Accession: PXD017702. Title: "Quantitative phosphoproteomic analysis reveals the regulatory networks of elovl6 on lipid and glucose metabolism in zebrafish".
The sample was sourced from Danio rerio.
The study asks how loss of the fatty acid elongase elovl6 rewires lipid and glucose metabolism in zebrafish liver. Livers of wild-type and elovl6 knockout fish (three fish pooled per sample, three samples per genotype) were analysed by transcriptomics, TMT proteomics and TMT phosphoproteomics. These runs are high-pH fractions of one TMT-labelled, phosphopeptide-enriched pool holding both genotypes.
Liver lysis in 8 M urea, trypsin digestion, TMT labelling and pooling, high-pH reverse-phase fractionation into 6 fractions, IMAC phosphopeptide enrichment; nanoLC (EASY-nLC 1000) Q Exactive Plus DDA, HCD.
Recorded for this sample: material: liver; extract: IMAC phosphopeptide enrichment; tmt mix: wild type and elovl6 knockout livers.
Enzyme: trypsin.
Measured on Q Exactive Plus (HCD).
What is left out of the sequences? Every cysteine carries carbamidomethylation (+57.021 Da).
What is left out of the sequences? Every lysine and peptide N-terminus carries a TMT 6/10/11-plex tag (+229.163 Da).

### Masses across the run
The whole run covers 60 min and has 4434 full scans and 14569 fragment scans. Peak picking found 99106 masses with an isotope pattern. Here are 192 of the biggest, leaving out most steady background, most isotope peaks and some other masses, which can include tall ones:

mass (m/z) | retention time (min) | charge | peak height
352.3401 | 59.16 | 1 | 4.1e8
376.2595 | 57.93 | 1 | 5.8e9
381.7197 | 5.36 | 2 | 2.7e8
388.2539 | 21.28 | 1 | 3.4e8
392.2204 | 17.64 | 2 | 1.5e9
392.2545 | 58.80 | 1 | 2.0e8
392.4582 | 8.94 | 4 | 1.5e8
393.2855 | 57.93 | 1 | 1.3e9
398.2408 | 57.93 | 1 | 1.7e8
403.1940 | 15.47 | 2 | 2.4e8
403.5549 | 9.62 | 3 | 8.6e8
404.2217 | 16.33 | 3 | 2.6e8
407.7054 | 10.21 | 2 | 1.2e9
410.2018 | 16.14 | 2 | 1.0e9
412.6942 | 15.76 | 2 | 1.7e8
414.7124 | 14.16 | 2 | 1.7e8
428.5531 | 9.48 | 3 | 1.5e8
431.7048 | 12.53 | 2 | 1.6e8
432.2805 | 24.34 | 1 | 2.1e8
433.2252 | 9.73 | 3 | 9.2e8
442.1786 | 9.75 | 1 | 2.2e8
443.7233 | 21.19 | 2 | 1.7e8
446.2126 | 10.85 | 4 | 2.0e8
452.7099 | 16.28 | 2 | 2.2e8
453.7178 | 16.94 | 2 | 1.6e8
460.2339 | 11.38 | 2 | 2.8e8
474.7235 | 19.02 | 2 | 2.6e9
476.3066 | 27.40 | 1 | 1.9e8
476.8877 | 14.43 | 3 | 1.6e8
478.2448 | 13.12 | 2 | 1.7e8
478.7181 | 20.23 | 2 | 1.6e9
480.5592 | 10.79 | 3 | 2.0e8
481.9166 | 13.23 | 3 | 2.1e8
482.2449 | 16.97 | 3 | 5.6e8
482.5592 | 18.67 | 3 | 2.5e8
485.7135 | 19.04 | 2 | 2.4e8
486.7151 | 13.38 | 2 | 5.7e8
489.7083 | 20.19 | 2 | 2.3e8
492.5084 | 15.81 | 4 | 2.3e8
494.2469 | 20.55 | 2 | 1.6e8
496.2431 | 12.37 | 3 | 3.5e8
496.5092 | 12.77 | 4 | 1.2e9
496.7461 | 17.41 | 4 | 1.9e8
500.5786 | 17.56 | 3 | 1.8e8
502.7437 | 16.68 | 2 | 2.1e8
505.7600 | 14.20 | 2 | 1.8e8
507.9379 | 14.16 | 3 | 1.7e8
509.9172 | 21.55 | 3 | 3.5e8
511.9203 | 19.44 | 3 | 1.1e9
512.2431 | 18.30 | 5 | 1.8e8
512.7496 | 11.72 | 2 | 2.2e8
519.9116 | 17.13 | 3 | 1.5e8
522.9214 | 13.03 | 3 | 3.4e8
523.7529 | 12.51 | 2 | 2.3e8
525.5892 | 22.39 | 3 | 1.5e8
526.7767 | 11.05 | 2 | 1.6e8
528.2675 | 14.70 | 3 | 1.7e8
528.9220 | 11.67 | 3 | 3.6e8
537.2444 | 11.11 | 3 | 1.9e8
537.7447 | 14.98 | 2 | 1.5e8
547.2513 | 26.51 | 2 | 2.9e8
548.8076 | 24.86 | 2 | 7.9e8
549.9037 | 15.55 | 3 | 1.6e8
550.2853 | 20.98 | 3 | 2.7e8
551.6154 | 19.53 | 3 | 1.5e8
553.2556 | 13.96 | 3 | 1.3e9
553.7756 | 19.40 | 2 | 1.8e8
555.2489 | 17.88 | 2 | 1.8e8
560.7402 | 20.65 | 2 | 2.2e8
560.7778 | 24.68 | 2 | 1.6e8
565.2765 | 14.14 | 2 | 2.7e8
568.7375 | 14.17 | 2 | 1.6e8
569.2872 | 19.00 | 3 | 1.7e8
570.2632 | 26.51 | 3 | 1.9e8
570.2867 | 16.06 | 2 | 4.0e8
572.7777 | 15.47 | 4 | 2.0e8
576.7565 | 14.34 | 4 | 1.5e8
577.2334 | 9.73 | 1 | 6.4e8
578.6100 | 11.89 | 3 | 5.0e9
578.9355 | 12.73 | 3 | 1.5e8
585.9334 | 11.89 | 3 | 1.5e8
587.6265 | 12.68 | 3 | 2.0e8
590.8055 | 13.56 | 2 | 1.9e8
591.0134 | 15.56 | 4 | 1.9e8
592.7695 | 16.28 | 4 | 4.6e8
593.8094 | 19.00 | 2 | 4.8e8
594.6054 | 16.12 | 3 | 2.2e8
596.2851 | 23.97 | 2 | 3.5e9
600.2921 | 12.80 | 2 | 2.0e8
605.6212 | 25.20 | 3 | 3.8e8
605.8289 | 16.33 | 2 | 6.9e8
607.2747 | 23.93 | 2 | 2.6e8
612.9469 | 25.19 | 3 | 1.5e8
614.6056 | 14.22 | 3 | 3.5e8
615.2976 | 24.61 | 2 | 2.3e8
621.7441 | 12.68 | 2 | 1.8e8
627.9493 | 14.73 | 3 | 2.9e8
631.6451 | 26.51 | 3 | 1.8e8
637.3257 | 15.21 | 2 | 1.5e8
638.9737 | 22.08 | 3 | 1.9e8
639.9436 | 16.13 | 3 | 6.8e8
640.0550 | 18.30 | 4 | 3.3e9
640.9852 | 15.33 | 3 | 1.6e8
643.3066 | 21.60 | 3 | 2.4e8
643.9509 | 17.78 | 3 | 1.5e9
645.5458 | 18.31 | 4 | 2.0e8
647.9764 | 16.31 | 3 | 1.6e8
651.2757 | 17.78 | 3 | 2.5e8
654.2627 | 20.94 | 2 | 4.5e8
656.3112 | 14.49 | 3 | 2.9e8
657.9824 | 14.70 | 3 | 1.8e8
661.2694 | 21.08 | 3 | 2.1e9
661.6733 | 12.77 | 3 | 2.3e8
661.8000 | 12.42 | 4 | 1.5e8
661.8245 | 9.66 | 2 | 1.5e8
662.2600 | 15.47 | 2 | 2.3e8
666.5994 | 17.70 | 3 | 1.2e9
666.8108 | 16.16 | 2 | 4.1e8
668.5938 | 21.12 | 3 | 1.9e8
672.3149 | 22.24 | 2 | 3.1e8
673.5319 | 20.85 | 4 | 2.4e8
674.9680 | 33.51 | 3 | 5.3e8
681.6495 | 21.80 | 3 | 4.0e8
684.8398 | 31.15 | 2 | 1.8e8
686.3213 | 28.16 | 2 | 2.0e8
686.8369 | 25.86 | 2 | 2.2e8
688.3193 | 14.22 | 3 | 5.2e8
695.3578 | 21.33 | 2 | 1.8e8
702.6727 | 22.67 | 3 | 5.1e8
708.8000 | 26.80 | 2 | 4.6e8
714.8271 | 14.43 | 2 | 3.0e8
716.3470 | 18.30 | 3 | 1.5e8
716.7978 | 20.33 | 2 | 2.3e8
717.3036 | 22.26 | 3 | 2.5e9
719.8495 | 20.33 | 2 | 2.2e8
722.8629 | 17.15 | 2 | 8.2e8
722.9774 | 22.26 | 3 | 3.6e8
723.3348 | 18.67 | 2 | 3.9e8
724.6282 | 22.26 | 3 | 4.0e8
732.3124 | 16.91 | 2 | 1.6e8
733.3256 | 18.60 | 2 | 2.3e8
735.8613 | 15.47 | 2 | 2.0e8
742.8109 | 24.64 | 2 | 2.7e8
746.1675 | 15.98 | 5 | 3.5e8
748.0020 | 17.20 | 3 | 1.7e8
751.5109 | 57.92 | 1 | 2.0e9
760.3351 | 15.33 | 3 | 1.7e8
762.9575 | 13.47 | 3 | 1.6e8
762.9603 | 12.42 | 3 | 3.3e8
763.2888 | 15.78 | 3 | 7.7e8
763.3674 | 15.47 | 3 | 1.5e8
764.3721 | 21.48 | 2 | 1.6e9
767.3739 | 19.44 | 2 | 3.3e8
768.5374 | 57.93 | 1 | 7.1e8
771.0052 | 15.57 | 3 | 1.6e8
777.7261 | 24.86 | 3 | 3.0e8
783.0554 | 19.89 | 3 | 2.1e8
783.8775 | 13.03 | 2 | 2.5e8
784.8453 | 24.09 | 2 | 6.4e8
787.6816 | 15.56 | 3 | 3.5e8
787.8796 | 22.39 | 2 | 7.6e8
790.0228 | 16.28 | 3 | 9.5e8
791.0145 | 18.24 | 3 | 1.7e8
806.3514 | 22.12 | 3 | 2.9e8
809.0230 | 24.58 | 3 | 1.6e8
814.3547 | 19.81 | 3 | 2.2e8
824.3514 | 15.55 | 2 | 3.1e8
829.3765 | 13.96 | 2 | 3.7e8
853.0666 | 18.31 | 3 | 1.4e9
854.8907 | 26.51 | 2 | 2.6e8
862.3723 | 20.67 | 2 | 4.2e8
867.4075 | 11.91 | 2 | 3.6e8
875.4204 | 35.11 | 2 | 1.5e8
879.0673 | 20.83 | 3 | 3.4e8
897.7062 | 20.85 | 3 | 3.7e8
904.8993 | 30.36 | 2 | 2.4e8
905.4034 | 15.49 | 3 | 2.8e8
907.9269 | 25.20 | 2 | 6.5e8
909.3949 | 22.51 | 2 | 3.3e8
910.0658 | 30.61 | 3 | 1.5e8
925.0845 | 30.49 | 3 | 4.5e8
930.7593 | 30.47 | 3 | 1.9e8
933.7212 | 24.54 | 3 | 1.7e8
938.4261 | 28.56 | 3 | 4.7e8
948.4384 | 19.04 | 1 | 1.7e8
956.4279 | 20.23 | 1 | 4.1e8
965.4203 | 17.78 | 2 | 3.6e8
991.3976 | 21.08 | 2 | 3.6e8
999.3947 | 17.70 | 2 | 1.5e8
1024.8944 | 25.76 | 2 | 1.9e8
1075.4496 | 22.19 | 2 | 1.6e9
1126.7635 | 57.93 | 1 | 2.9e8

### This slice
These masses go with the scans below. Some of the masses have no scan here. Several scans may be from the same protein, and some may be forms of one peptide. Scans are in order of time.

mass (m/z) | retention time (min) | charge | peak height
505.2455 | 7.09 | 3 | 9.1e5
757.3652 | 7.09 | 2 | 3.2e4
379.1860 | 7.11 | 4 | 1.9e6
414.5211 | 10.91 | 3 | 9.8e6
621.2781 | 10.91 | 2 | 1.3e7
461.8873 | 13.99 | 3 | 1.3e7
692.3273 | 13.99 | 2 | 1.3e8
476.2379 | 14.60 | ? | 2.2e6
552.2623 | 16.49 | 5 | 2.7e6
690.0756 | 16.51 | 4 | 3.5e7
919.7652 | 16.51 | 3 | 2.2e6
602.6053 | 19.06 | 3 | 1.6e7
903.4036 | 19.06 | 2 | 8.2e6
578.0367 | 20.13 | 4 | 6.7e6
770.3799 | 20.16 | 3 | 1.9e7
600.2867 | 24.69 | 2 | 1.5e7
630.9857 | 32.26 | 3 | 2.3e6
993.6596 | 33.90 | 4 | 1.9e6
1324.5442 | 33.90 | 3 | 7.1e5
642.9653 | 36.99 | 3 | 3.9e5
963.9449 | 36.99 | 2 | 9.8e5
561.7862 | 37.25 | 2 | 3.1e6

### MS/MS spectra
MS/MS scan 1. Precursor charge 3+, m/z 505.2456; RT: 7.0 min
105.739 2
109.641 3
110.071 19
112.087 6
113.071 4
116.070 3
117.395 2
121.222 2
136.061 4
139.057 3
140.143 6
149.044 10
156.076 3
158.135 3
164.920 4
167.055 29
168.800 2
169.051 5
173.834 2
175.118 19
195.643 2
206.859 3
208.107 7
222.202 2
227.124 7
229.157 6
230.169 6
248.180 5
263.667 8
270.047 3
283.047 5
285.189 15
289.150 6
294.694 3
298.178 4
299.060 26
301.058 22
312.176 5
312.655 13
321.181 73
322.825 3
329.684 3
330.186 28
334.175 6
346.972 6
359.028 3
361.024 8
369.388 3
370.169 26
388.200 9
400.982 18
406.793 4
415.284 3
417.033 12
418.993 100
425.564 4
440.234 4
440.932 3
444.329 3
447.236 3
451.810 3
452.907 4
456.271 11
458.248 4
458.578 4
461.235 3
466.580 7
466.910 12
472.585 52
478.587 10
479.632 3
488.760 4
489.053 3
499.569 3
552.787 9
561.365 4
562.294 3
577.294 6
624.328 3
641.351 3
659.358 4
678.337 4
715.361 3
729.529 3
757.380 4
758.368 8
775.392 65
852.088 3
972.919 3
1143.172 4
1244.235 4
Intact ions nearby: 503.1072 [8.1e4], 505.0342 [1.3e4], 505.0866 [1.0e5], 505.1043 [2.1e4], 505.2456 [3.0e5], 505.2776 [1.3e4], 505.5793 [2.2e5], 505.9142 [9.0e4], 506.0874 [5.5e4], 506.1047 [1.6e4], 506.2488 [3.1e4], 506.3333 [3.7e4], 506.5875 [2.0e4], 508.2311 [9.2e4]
Match: ARS(+79.97)DPTHQHR (very high, 99%)
Fragment annotation: 110.071: Imm-H; 112.087: Imm-R-NH3; 175.118: y(1); 229.157: b(2)^2+; 230.169: cleaved tag; 263.667: b(3)-H3PO4^2+; 289.150: y(4)^2+; 312.176: y(2); 312.655: b(3)^2+; 321.181: b(4)-H3PO4^2+; 370.169: b(4)^2+; 388.200: y(6)^2+; 440.234: y(3); 472.585: p-H3PO4^3+; 488.760: b(7)-H3PO4^2+; 499.569: p-NH3^3+; 552.787: b(8)-H3PO4^2+; 577.294: y(4); 641.351: b(4)-H3PO4; 678.337: y(5); 757.380: y(6)-H2O; 758.368: y(6)-NH3; 775.392: y(6)

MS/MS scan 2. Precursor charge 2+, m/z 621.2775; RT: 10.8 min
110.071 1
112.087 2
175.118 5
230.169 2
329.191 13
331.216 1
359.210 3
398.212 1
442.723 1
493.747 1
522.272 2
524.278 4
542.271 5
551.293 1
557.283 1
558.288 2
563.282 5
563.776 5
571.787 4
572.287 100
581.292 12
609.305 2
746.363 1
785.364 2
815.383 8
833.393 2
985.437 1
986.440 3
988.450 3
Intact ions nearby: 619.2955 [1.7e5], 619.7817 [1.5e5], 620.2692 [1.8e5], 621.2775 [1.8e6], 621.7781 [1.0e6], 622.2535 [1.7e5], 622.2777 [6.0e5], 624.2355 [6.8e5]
Match: EYSHS(+79.97)PGR (very high, 98%)
Fragment annotation: 110.071: Imm-H; 112.087: Imm-R-NH3; 175.118: y(1); 230.169: cleaved tag; 329.191: y(3); 331.216: a(1); 359.210: b(1); 398.212: y(4)-H3PO4; 522.272: b(2); 572.287: p-H3PO4^2+; 609.305: b(3); 746.363: b(4); 785.364: y(7)-H3PO4; 815.383: b(5)-H3PO4

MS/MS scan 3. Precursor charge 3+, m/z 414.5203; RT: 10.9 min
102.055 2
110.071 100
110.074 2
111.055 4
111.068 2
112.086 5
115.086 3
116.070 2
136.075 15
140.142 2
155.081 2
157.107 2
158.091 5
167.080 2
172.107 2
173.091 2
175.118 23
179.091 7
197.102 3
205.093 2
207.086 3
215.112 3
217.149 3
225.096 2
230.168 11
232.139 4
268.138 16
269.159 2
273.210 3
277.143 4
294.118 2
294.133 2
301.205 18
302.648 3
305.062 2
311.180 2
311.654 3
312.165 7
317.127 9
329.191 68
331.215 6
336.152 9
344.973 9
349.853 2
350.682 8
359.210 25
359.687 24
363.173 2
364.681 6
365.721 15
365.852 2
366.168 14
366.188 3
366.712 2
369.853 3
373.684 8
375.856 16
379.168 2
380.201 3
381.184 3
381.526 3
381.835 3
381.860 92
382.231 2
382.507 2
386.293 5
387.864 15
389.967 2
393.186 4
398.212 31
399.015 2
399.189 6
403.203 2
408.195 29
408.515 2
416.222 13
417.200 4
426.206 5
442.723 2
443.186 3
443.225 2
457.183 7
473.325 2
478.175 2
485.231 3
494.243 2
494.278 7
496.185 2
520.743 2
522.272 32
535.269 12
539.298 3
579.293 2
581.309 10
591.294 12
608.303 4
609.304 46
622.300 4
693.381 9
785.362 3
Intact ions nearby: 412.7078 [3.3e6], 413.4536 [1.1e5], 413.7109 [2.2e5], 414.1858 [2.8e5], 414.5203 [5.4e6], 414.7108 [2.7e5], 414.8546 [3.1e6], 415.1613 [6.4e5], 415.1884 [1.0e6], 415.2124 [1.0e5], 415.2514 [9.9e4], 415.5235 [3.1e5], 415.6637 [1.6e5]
Same neutral mass as scan 2, at another charge and at about the same time. Shared peaks include that scan's b(1), b(2), b(3), y(1) and y(3).
Match: EYSHS(+79.97)PGR (very high, 99%)
Fragment annotation: 102.055: Imm-E; 110.071: Imm-H; 112.086: Imm-R-NH3; 136.075: Imm-Y; 155.081: int. PG; 157.107: y(1)-H2O; 158.091: y(1)-NH3; 175.118: y(1); 197.102: int. SH-CO; 207.086: int. SH-H2O; 215.112: y(2)-NH3; 225.096: int. SH; 230.168: cleaved tag; 232.139: y(2); 268.138: y(5)-H3PO4^2+; 305.062: int. HS(+79.97); 311.180: y(3)-H2O; 311.654: y(6)-H3PO4^2+; 312.165: y(3)-NH3; 317.127: y(5)^2+; 329.191: y(3); 331.215: a(1); 359.210: b(1); 364.681: b(4)-H2O^2+; 373.684: b(4)^2+; 381.860: p-H3PO4^3+; 393.186: y(7)-H3PO4^2+; 398.212: y(4)-H3PO4; 408.195: b(5)-H3PO4^2+; 408.515: p-H2O^3+; 457.183: b(5)^2+; 478.175: y(4)-H2O; 485.231: b(7)-H3PO4^2+; 494.278: a(2); 496.185: y(4); 522.272: b(2); 535.269: y(5)-H3PO4; 581.309: a(3); 591.294: b(3)-H2O; 609.304: b(3); 622.300: y(6)-H3PO4; 785.362: y(7)-H3PO4

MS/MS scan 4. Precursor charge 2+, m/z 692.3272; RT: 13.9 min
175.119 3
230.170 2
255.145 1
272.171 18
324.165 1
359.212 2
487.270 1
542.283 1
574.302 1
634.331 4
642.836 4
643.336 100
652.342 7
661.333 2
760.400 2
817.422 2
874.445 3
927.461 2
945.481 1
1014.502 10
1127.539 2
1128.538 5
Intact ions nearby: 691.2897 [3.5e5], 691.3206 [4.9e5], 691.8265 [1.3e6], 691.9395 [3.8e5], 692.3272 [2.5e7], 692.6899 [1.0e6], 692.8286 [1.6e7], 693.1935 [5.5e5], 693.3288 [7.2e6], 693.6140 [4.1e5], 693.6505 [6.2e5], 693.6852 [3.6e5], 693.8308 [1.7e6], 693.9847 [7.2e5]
Match: EQSSVGGAS(+79.97)PR (very high, 99%)
Fragment annotation: 175.119: y(1); 230.170: cleaved tag; 255.145: y(2)-NH3; 272.171: y(2); 359.212: b(1); 487.270: b(2); 574.302: b(3); 643.336: p-H3PO4^2+; 661.333: b(4); 760.400: b(5); 817.422: b(6); 874.445: b(7); 945.481: b(8); 1014.502: b(9)-H3PO4

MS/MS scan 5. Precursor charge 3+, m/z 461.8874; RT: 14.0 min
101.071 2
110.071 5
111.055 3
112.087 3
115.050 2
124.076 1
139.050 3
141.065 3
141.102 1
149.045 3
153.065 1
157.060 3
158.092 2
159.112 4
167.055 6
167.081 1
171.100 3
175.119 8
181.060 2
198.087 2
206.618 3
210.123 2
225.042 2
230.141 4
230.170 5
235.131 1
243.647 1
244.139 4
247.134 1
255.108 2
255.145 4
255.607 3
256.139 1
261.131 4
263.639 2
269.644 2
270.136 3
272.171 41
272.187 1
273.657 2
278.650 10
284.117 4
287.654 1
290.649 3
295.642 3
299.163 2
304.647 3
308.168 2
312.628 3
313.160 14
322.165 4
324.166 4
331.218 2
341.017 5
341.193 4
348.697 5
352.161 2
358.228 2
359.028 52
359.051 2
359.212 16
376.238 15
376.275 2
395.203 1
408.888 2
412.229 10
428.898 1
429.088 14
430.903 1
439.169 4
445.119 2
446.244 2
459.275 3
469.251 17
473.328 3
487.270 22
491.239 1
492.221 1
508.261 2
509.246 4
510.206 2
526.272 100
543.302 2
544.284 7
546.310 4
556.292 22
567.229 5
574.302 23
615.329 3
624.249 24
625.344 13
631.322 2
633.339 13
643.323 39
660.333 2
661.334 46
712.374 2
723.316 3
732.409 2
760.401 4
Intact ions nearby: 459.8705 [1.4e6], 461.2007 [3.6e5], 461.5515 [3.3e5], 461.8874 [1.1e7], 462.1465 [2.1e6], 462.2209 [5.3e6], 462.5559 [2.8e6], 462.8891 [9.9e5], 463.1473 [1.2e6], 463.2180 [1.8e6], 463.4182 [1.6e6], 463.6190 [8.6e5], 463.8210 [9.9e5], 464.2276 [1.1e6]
The same neutral mass as scan 4, at another charge and at about the same time. Shared peaks include that scan's b(1), b(2), b(3), b(4), b(5), y(1) and y(2).
Match: EQSSVGGAS(+79.97)PR (very high, 99%)
Fragment annotation: 101.071: Imm-Q; 112.087: Imm-R-NH3; 115.050: int. GG; 158.092: y(1)-NH3; 171.100: y(3)-H3PO4^2+; 175.119: y(1); 206.618: y(4)-H3PO4^2+; 230.170: cleaved tag; 235.131: y(5)-H3PO4^2+; 255.145: y(2)-NH3; 255.607: y(4)^2+; 263.639: y(6)-H3PO4^2+; 272.171: y(2); 284.117: y(5)^2+; 312.628: y(6)^2+; 331.218: a(1); 341.193: y(3)-H3PO4; 359.212: b(1); 412.229: y(4)-H3PO4; 439.169: y(3); 459.275: a(2); 469.251: y(5)-H3PO4; 487.270: b(2); 510.206: y(4); 526.272: y(6)-H3PO4; 546.310: a(3); 556.292: b(3)-H2O; 567.229: y(5); 574.302: b(3); 624.249: y(6); 625.344: y(7)-H3PO4; 633.339: a(4); 643.323: b(4)-H2O; 661.334: b(4); 712.374: y(8)-H3PO4; 723.316: y(7); 732.409: a(5); 760.401: b(5)

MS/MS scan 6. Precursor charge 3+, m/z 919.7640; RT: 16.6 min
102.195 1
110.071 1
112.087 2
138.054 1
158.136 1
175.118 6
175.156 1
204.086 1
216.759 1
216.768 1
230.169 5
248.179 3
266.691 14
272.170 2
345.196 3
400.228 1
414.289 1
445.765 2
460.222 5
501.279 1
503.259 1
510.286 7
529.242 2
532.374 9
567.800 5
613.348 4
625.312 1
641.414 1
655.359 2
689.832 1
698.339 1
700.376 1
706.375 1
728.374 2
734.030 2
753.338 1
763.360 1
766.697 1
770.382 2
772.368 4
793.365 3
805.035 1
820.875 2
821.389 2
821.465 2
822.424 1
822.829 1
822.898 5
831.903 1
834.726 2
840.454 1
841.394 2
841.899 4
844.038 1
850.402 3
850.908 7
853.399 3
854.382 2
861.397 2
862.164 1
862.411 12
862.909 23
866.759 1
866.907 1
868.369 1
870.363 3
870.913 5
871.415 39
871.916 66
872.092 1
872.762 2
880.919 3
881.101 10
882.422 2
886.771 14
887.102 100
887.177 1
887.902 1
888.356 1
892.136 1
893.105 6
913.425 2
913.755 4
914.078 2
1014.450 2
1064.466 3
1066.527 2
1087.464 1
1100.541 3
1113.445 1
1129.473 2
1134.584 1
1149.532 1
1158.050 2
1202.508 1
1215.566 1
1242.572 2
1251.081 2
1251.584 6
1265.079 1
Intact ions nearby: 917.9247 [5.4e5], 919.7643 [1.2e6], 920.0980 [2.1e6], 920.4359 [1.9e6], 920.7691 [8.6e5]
Match: DDS(+79.97)KHEEEDDETAADKR (very high, 99%)
Fragment annotation: 110.071: Imm-H; 112.087: Imm-R-NH3; 175.118: y(1); 230.169: cleaved tag; 266.691: y(2)^2+; 345.196: b(1); 445.765: y(6)^2+; 460.222: b(2); 501.279: y(7)-H2O^2+; 510.286: y(7)^2+; 529.242: b(3)-H3PO4; 532.374: y(2); 567.800: y(8)^2+; 625.312: y(9)^2+; 689.832: y(10)^2+; 763.360: b(9)-H3PO4^2+; 805.035: y(16)^3+; 820.875: b(10)-H3PO4^2+; 887.102: p-H3PO4^3+; 913.755: p-H2O^3+; 914.078: p-NH3^3+; 1064.466: b(15)-H3PO4^2+; 1100.541: y(15)-H3PO4^2+; 1113.445: b(15)^2+; 1134.584: y(8); 1149.532: y(15)^2+; 1158.050: y(16)-H3PO4^2+

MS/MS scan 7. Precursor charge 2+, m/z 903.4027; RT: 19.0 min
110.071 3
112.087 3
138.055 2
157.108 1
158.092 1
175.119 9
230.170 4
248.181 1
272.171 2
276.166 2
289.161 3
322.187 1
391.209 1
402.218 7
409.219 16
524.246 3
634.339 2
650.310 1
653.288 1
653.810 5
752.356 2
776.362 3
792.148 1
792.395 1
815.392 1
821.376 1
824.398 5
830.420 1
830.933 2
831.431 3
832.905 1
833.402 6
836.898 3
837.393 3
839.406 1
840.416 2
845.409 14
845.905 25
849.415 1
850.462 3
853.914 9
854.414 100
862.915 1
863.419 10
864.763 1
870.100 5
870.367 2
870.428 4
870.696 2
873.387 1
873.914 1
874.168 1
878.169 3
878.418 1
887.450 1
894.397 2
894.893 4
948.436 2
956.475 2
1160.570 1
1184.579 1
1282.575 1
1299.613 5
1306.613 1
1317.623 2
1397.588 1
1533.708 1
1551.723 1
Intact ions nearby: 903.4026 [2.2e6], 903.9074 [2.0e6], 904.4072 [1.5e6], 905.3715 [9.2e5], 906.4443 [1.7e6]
Match: GDSQRNS(+79.97)VEDSFR (very high, 99%)
Fragment annotation: 112.087: Imm-R-NH3; 157.108: y(1)-H2O; 158.092: y(1)-NH3; 175.119: y(1); 230.170: cleaved tag; 322.187: y(2); 391.209: y(3)-H2O; 402.218: b(2); 409.219: y(3); 524.246: y(4); 650.310: b(10)-H3PO4^2+; 653.288: y(5); 653.810: y(11)-H3PO4^2+; 752.356: y(6); 821.376: y(7)-H3PO4; 854.414: p-H3PO4^2+; 870.428: b(6)-NH3; 887.450: b(6); 894.397: p-H2O^2+; 894.893: p-NH3^2+; 956.475: b(7)-H3PO4; 1184.579: b(9)-H3PO4; 1299.613: b(10)-H3PO4; 1306.613: y(11)-H3PO4; 1397.588: b(10); 1533.708: b(12)-H3PO4

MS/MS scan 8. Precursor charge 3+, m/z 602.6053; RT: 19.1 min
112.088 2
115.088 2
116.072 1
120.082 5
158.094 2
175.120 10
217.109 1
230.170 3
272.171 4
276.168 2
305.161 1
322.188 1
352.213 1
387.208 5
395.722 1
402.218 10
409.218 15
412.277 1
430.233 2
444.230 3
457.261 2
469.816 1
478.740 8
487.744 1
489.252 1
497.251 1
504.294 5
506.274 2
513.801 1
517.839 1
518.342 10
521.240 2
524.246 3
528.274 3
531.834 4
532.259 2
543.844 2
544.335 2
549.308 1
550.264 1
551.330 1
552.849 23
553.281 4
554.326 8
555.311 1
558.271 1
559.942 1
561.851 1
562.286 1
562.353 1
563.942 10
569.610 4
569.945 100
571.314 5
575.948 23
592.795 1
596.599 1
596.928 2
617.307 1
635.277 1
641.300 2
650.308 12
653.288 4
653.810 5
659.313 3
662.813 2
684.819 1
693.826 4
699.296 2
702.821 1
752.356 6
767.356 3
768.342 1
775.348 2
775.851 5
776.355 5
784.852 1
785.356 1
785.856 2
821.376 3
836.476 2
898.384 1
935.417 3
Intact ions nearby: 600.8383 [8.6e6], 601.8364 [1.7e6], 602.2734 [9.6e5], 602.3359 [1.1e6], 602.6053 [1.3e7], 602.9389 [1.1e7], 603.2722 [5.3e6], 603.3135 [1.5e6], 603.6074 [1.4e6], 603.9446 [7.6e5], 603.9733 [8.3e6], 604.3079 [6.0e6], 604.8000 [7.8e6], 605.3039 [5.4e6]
The same neutral mass as scan 7, in a different charge state and at about the same time. The peaks in common include that scan's b(2), y(1), y(2), y(3), y(4), y(5) and y(6).
Match: GDSQRNS(+79.97)VEDSFR (very high, 99%)
Fragment annotation: 112.088: Imm-R-NH3; 120.082: Imm-F; 158.094: y(1)-NH3; 175.120: y(1); 230.170: cleaved tag; 305.161: y(2)-NH3; 322.188: y(2); 387.208: b(5)^2+; 402.218: b(2); 409.218: y(3); 444.230: b(6)^2+; 478.740: b(7)-H3PO4^2+; 489.252: b(3); 524.246: y(4); 528.274: b(8)-H3PO4^2+; 569.945: p-H3PO4^3+; 592.795: b(9)-H3PO4^2+; 596.599: p-H2O^3+; 596.928: p-NH3^3+; 617.307: b(4); 635.277: y(5)-H2O; 650.308: b(10)-H3PO4^2+; 653.288: y(5); 653.810: y(11)-H3PO4^2+; 693.826: b(11)-H3PO4^2+; 699.296: b(10)^2+; 752.356: y(6); 767.356: b(12)-H3PO4^2+; 821.376: y(7)-H3PO4; 935.417: y(8)-H3PO4

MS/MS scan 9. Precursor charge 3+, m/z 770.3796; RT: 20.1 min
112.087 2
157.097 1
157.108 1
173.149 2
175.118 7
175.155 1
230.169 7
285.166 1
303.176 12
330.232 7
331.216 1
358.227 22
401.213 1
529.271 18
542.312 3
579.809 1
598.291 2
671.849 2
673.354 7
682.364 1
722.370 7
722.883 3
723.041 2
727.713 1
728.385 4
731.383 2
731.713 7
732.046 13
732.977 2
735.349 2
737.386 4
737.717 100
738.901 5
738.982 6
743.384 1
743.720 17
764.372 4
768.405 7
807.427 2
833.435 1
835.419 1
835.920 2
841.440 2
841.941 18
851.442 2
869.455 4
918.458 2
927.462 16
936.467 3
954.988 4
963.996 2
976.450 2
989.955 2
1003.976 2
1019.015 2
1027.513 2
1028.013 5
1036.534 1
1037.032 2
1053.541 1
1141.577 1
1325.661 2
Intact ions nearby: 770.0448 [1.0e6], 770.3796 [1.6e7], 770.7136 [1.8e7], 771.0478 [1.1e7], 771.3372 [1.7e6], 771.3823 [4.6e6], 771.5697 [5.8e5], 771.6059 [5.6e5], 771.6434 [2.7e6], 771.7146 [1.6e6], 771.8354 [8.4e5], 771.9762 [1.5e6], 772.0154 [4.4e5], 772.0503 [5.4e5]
Match: QPSPETPSPLGRHS(+79.97)PEQR (very high, 99%)
Fragment annotation: 112.087: Imm-R-NH3; 157.108: y(1)-H2O; 175.118: y(1); 230.169: cleaved tag; 285.166: y(2)-H2O; 303.176: y(2); 330.232: a(1); 358.227: b(1); 529.271: y(4); 542.312: b(3); 579.809: y(10)-H3PO4^2+; 598.291: y(5)-H3PO4; 671.849: y(12)-H3PO4^2+; 722.370: y(13)-H3PO4^2+; 735.349: y(6)-H3PO4; 737.717: p-H3PO4^3+; 738.901: b(12)^2+; 764.372: p-H2O^3+; 768.405: b(5); 807.427: b(13)^2+; 835.419: y(15)-H3PO4^2+; 835.920: y(15)-H3PO4^2+ iso1; 841.941: b(14)-H3PO4^2+; 851.442: b(6)-H2O; 869.455: b(6); 927.462: y(17)-H3PO4^2+; 954.988: b(16)-H3PO4^2+; 976.450: y(17)^2+; 1003.976: b(16)^2+; 1019.015: b(17)-H3PO4^2+; 1053.541: b(8)

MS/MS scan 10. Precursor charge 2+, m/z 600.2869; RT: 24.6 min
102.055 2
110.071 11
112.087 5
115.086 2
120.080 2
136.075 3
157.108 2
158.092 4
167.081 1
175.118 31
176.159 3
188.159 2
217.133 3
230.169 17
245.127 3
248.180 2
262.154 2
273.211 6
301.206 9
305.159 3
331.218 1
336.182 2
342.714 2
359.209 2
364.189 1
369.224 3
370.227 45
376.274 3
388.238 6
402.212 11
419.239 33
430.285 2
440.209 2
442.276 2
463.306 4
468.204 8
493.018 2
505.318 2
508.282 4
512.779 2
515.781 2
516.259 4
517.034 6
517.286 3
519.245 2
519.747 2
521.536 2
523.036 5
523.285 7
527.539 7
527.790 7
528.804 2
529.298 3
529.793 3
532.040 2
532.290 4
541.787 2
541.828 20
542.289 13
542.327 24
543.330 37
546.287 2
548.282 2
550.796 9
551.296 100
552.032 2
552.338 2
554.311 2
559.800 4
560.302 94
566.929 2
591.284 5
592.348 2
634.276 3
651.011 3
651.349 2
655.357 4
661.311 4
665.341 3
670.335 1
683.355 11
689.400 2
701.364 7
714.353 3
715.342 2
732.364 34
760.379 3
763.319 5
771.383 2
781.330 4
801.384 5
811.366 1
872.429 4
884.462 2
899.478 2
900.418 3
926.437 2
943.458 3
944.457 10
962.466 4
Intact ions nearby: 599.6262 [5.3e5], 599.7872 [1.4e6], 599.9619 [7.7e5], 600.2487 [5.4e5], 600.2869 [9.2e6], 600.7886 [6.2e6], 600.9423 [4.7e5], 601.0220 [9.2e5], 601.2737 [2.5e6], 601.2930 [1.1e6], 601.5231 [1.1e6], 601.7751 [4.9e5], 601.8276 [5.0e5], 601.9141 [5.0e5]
Match: AS(+79.97)PSEPFR (moderate, 75%); or something unlisted (very low, 25%)
Fragment annotation: 102.055: Imm-E; 112.087: Imm-R-NH3; 120.080: Imm-F; 157.108: y(1)-H2O; 158.092: y(1)-NH3; 175.118: y(1); 217.133: int. PF-CO; 230.169: cleaved tag; 245.127: int. PF; 273.211: a(1); 301.206: b(1); 305.159: y(2)-NH3; 370.227: b(2)-H3PO4; 402.212: y(3)-NH3; 419.239: y(3); 440.209: a(2); 468.204: b(2); 548.282: y(4); 551.296: p-H3PO4^2+; 554.311: b(4)-H3PO4; 591.284: p-H2O^2+; 634.276: b(4)-H2O; 683.355: b(5)-H3PO4; 714.353: y(6)-H2O; 715.342: y(6)-NH3; 732.364: y(6); 763.319: b(5)-H2O; 781.330: b(5); 801.384: y(7)-H3PO4

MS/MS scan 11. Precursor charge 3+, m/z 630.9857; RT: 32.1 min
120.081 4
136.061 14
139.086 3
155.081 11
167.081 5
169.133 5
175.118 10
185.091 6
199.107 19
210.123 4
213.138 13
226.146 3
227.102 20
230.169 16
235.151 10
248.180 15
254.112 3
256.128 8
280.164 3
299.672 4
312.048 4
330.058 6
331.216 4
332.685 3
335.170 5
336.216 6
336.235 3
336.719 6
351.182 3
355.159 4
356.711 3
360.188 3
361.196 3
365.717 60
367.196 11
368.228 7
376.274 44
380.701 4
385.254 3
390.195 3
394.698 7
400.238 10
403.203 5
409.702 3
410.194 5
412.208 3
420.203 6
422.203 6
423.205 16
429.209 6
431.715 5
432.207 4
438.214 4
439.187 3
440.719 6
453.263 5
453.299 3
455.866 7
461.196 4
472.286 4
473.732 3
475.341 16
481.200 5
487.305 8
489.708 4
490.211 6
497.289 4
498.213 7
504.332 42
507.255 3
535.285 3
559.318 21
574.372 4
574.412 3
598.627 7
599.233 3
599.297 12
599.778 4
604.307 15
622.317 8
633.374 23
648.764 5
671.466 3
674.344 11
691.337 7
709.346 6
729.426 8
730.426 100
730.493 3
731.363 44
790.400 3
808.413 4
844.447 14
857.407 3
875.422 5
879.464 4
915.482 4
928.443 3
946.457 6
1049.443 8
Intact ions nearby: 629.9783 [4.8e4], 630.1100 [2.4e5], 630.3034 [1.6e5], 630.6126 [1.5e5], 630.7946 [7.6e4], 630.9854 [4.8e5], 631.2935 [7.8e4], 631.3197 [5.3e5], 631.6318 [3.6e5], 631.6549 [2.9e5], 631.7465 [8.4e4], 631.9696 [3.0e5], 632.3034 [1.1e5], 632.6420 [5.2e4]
Match: no peptide assigned

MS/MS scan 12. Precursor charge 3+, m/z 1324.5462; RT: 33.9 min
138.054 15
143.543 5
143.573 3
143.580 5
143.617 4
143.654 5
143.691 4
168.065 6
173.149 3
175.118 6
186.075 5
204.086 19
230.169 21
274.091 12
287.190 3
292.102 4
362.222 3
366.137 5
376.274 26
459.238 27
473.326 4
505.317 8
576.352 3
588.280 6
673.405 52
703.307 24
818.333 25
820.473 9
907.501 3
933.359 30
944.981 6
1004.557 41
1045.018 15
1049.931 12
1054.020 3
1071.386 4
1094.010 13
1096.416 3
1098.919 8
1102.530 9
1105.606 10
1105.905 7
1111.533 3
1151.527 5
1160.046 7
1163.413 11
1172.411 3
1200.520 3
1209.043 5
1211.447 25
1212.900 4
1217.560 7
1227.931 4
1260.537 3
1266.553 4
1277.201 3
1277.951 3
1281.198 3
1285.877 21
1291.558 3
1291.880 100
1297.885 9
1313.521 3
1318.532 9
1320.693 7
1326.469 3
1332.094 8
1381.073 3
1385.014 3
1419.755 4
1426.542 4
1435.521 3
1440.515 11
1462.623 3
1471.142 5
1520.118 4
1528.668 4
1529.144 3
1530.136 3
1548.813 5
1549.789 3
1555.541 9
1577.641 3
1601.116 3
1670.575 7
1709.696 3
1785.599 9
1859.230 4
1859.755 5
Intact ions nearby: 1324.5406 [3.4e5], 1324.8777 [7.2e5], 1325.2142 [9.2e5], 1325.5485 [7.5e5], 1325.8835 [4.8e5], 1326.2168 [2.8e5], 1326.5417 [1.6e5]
Match: GGDEDDDYDNDDDDAERS(+79.97)DEVSQTPSFPAEK (very high, 99%)
Fragment annotation: 230.169: cleaved tag; 287.190: b(1); 376.274: y(1); 459.238: b(3); 505.317: y(2); 576.352: y(3); 588.280: b(4); 673.405: y(4); 703.307: b(5); 818.333: b(6); 820.473: y(5); 907.501: y(6); 933.359: b(7); 944.981: y(15)-H3PO4^2+; 1004.557: y(7); 1045.018: y(17)-H3PO4^2+; 1071.386: b(17)^2+; 1094.010: y(17)^2+; 1096.416: b(8); 1102.530: y(18)-H3PO4^2+; 1105.606: y(8); 1105.905: b(18)-H3PO4^2+; 1151.527: y(18)^2+; 1160.046: y(19)-H3PO4^2+; 1163.413: b(19)-H3PO4^2+; 1200.520: y(19)-NH3^2+; 1209.043: y(19)^2+; 1211.447: b(9); 1217.560: y(20)-H3PO4^2+; 1227.931: b(20)-H3PO4^2+; 1266.553: y(20)^2+; 1291.880: p-H3PO4^3+; 1318.532: p-H2O^3+; 1320.693: y(10); 1326.469: b(21)^2+; 1332.094: y(22)-H3PO4^2+; 1381.073: y(22)^2+; 1385.014: b(23)-H3PO4^2+; 1419.755: y(11); 1440.515: b(11); 1471.142: y(24)-H3PO4^2+; 1520.118: y(24)^2+; 1548.813: y(12); 1555.541: b(12); 1577.641: y(25)^2+; 1601.116: b(27)-H3PO4^2+; 1670.575: b(13); 1785.599: b(14)

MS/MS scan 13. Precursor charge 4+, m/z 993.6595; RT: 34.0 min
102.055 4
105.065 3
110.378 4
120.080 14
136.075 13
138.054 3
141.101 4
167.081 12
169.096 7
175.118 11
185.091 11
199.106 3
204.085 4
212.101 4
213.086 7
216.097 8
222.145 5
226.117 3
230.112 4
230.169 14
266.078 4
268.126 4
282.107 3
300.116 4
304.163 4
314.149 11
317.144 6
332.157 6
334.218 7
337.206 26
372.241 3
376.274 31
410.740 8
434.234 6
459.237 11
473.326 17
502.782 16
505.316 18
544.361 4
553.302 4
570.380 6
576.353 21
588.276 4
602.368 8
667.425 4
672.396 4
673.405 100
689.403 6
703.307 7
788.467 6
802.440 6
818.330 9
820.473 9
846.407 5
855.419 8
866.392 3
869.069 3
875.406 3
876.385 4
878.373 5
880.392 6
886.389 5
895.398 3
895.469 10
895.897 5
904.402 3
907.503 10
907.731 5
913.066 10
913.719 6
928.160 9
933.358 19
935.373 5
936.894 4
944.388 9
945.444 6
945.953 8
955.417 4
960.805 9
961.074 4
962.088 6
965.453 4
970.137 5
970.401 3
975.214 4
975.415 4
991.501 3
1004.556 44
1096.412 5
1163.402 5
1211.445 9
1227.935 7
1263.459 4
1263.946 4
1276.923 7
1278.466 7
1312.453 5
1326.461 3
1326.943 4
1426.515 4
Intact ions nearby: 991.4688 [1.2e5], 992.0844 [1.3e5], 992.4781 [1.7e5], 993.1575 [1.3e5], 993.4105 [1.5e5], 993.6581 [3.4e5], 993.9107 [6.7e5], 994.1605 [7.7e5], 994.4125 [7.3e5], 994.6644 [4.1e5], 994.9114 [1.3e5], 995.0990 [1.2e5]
Same neutral mass as scan 12, in a different charge state and at about the same time. The peaks in common include scan 12's b(21)^2+, y(1), y(2), y(3), y(4), y(5), y(6) and y(7).
Match: GGDEDDDYDNDDDDAERS(+79.97)DEVSQTPSFPAEK (very high, 98%)
Fragment annotation: 102.055: Imm-E; 120.080: Imm-F; 136.075: Imm-Y; 141.101: int. PA-CO; 167.081: int. PS-H2O; 169.096: int. PA; 185.091: int. PS; 199.106: int. TP; 212.101: int. QT-H2O; 216.097: int. SQ; 230.112: int. QT; 230.169: cleaved tag; 314.149: int. PSF-H2O; 317.144: int. SQT; 332.157: int. PSF; 337.206: y(4)^2+; 376.274: y(1); 410.740: y(5)^2+; 459.237: b(3); 502.782: y(7)^2+; 505.316: y(2); 553.302: y(8)^2+; 576.353: y(3); 588.276: b(4); 673.405: y(4); 703.307: b(5); 818.330: b(6); 820.473: y(5); 907.503: y(6); 933.358: b(7); 1004.556: y(7); 1096.412: b(8); 1211.445: b(9); 1227.935: b(20)-H3PO4^2+; 1276.923: b(20)^2+; 1326.461: b(21)^2+

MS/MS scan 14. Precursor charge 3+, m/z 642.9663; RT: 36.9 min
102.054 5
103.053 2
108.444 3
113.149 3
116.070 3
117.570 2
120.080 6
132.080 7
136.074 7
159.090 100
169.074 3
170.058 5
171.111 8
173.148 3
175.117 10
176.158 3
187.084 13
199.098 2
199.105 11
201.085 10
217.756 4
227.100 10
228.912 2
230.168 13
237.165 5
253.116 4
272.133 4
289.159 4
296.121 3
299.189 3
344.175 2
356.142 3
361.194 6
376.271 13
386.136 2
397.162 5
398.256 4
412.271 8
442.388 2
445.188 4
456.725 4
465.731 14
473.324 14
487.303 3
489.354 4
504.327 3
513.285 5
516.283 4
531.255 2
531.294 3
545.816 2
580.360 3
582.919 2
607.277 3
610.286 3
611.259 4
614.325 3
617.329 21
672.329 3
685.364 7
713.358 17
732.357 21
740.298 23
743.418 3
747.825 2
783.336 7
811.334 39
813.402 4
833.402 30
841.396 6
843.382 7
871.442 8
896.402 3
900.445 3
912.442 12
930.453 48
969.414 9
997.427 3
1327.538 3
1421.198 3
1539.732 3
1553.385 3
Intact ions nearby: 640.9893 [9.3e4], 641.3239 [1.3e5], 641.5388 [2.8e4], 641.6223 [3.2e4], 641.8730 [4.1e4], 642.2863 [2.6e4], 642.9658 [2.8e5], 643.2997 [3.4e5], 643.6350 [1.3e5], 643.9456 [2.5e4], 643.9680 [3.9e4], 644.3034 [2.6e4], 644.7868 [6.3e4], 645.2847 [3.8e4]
Match: S(+79.97)VDEAWPTDTNLNR (very high, 99%)
Fragment annotation: 102.054: Imm-E; 159.090: Imm-W; 171.111: int. PT-CO; 175.117: y(1); 199.105: int. PT; 201.085: int. EA; 230.168: cleaved tag; 272.133: y(2)-NH3; 289.159: y(2); 397.162: b(1); 398.256: b(2)-H3PO4; 456.725: y(8)-H2O^2+; 465.731: y(8)^2+; 513.285: b(3)-H3PO4; 516.283: y(4); 611.259: b(3); 617.329: y(5); 713.358: b(5)-H3PO4; 732.357: y(6); 740.298: b(4); 783.336: a(5); 811.334: b(5); 833.402: y(7); 912.442: y(8)-H2O; 930.453: y(8)

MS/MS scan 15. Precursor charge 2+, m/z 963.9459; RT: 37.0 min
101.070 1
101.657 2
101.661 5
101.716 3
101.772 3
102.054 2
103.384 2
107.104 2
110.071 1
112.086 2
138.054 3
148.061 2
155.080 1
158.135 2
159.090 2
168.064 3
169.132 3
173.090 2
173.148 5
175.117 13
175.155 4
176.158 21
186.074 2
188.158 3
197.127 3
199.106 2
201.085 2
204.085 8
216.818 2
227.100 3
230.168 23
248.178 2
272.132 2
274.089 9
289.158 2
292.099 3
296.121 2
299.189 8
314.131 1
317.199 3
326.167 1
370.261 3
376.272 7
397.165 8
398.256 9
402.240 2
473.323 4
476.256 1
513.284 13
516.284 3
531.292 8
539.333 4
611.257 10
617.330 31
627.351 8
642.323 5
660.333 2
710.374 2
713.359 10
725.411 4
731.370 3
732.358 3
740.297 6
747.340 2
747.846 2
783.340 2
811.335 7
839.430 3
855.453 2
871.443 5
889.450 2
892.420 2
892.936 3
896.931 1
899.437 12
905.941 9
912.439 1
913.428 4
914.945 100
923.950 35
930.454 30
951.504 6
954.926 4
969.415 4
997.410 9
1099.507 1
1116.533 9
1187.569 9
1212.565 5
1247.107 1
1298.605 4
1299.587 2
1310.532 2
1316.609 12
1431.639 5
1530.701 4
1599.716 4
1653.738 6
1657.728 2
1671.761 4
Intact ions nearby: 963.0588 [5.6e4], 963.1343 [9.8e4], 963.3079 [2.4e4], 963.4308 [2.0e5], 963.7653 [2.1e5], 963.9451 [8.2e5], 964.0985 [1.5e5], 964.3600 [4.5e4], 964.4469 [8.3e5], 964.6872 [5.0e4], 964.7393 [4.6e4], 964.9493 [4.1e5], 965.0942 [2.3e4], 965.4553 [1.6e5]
Same neutral mass as scan 14, at another charge and at about the same time. Recurring here: scan 14's b(4), b(5), y(1), y(2), y(4), y(5), y(6) and y(8).
Match: S(+79.97)VDEAWPTDTNLNR (very high, 99%)
Fragment annotation: 102.054: Imm-E; 112.086: Imm-R-NH3; 159.090: Imm-W; 173.090: int. EA-CO; 175.117: y(1); 199.106: int. PT; 201.085: int. EA; 230.168: cleaved tag; 272.132: y(2)-NH3; 289.158: y(2); 296.121: int. PTD-H2O; 314.131: int. PTD; 397.165: b(1); 398.256: b(2)-H3PO4; 402.240: y(3); 513.284: b(3)-H3PO4; 516.284: y(4); 611.257: b(3); 617.330: y(5); 642.323: b(4)-H3PO4; 713.359: b(5)-H3PO4; 732.358: y(6); 740.297: b(4); 783.340: a(5); 811.335: b(5); 899.437: b(6)-H3PO4; 912.439: y(8)-H2O; 913.428: y(8)-NH3; 914.945: p-H3PO4^2+; 930.454: y(8); 954.926: p-H2O^2+; 969.415: a(6); 997.410: b(6); 1099.507: y(9)-NH3; 1116.533: y(9); 1187.569: y(10); 1212.565: b(9)-H3PO4; 1298.605: y(11)-H2O; 1299.587: y(11)-NH3; 1310.532: b(9); 1316.609: y(11); 1431.639: y(12); 1530.701: y(13)

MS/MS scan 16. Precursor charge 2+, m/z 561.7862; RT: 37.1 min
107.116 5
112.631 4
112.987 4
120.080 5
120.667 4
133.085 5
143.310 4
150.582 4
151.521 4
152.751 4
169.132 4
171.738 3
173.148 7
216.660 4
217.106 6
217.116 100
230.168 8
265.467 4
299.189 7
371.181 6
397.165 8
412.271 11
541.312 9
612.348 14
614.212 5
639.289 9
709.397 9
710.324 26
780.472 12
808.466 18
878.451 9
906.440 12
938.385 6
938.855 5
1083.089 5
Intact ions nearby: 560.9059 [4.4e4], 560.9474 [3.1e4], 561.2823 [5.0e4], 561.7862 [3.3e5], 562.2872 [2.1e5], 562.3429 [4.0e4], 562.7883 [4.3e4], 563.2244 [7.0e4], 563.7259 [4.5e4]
Match: S(+79.97)LEAPVPT (very high, 99%)
Fragment annotation: 217.116: y(2); 230.168: cleaved tag; 397.165: b(1); 412.271: b(2)-H3PO4; 541.312: b(3)-H3PO4; 612.348: b(4)-H3PO4; 639.289: b(3); 709.397: b(5)-H3PO4; 710.324: b(4); 808.466: b(6)-H3PO4; 878.451: a(6); 906.440: b(6)

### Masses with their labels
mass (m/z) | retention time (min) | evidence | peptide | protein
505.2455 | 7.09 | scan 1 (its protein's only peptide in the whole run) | ARS(+79.97)DPTHQHR | dyrk1aa (rests on one peptide)
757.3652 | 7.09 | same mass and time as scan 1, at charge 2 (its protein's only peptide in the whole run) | ARS(+79.97)DPTHQHR | dyrk1aa (rests on one peptide)
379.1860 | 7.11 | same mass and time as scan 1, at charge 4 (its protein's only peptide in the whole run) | ARS(+79.97)DPTHQHR | dyrk1aa (rests on one peptide)
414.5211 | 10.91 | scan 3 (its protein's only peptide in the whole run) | EYSHS(+79.97)PGR | adprs (rests on one peptide)
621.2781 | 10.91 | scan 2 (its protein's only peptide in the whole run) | EYSHS(+79.97)PGR | adprs (rests on one peptide)
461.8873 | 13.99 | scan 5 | EQSSVGGAS(+79.97)PR | scrib
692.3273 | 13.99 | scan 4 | EQSSVGGAS(+79.97)PR | scrib
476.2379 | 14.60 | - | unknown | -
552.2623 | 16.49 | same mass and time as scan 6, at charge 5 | DDS(+79.97)KHEEEDDETAADKR | scrib
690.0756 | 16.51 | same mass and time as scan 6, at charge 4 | DDS(+79.97)KHEEEDDETAADKR | scrib
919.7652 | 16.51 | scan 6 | DDS(+79.97)KHEEEDDETAADKR | scrib
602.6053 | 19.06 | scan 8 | GDSQRNS(+79.97)VEDSFR | scrib
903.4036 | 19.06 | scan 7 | GDSQRNS(+79.97)VEDSFR | scrib
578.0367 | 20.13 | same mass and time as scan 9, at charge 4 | QPSPETPSPLGRHS(+79.97)PEQR | scrib
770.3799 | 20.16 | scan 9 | QPSPETPSPLGRHS(+79.97)PEQR | scrib
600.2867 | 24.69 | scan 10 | AS(+79.97)PSEPFR (uncertain) | scrib, if the peptide is right
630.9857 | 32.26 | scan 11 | unknown | -
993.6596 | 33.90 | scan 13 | GGDEDDDYDNDDDDAERS(+79.97)DEVSQTPSFPAEK | scrib
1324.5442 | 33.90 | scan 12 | GGDEDDDYDNDDDDAERS(+79.97)DEVSQTPSFPAEK | scrib
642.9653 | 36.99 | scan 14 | S(+79.97)VDEAWPTDTNLNR | scrib
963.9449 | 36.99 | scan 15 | S(+79.97)VDEAWPTDTNLNR | scrib
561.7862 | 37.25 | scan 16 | S(+79.97)LEAPVPT | scrib

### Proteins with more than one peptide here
- Scans 4, 5, 6, 7, 8, 9, 12, 13, 14, 15 and 16: 7 peptides of Protein scribble homolog (scrib, Q4H4B6). These scans cover residues 431-444, 452-468, 582-612, 954-964, 1383-1400, 1523-1535 and 1717-1724 of its 1724 residues. Scan 10 may belong here too.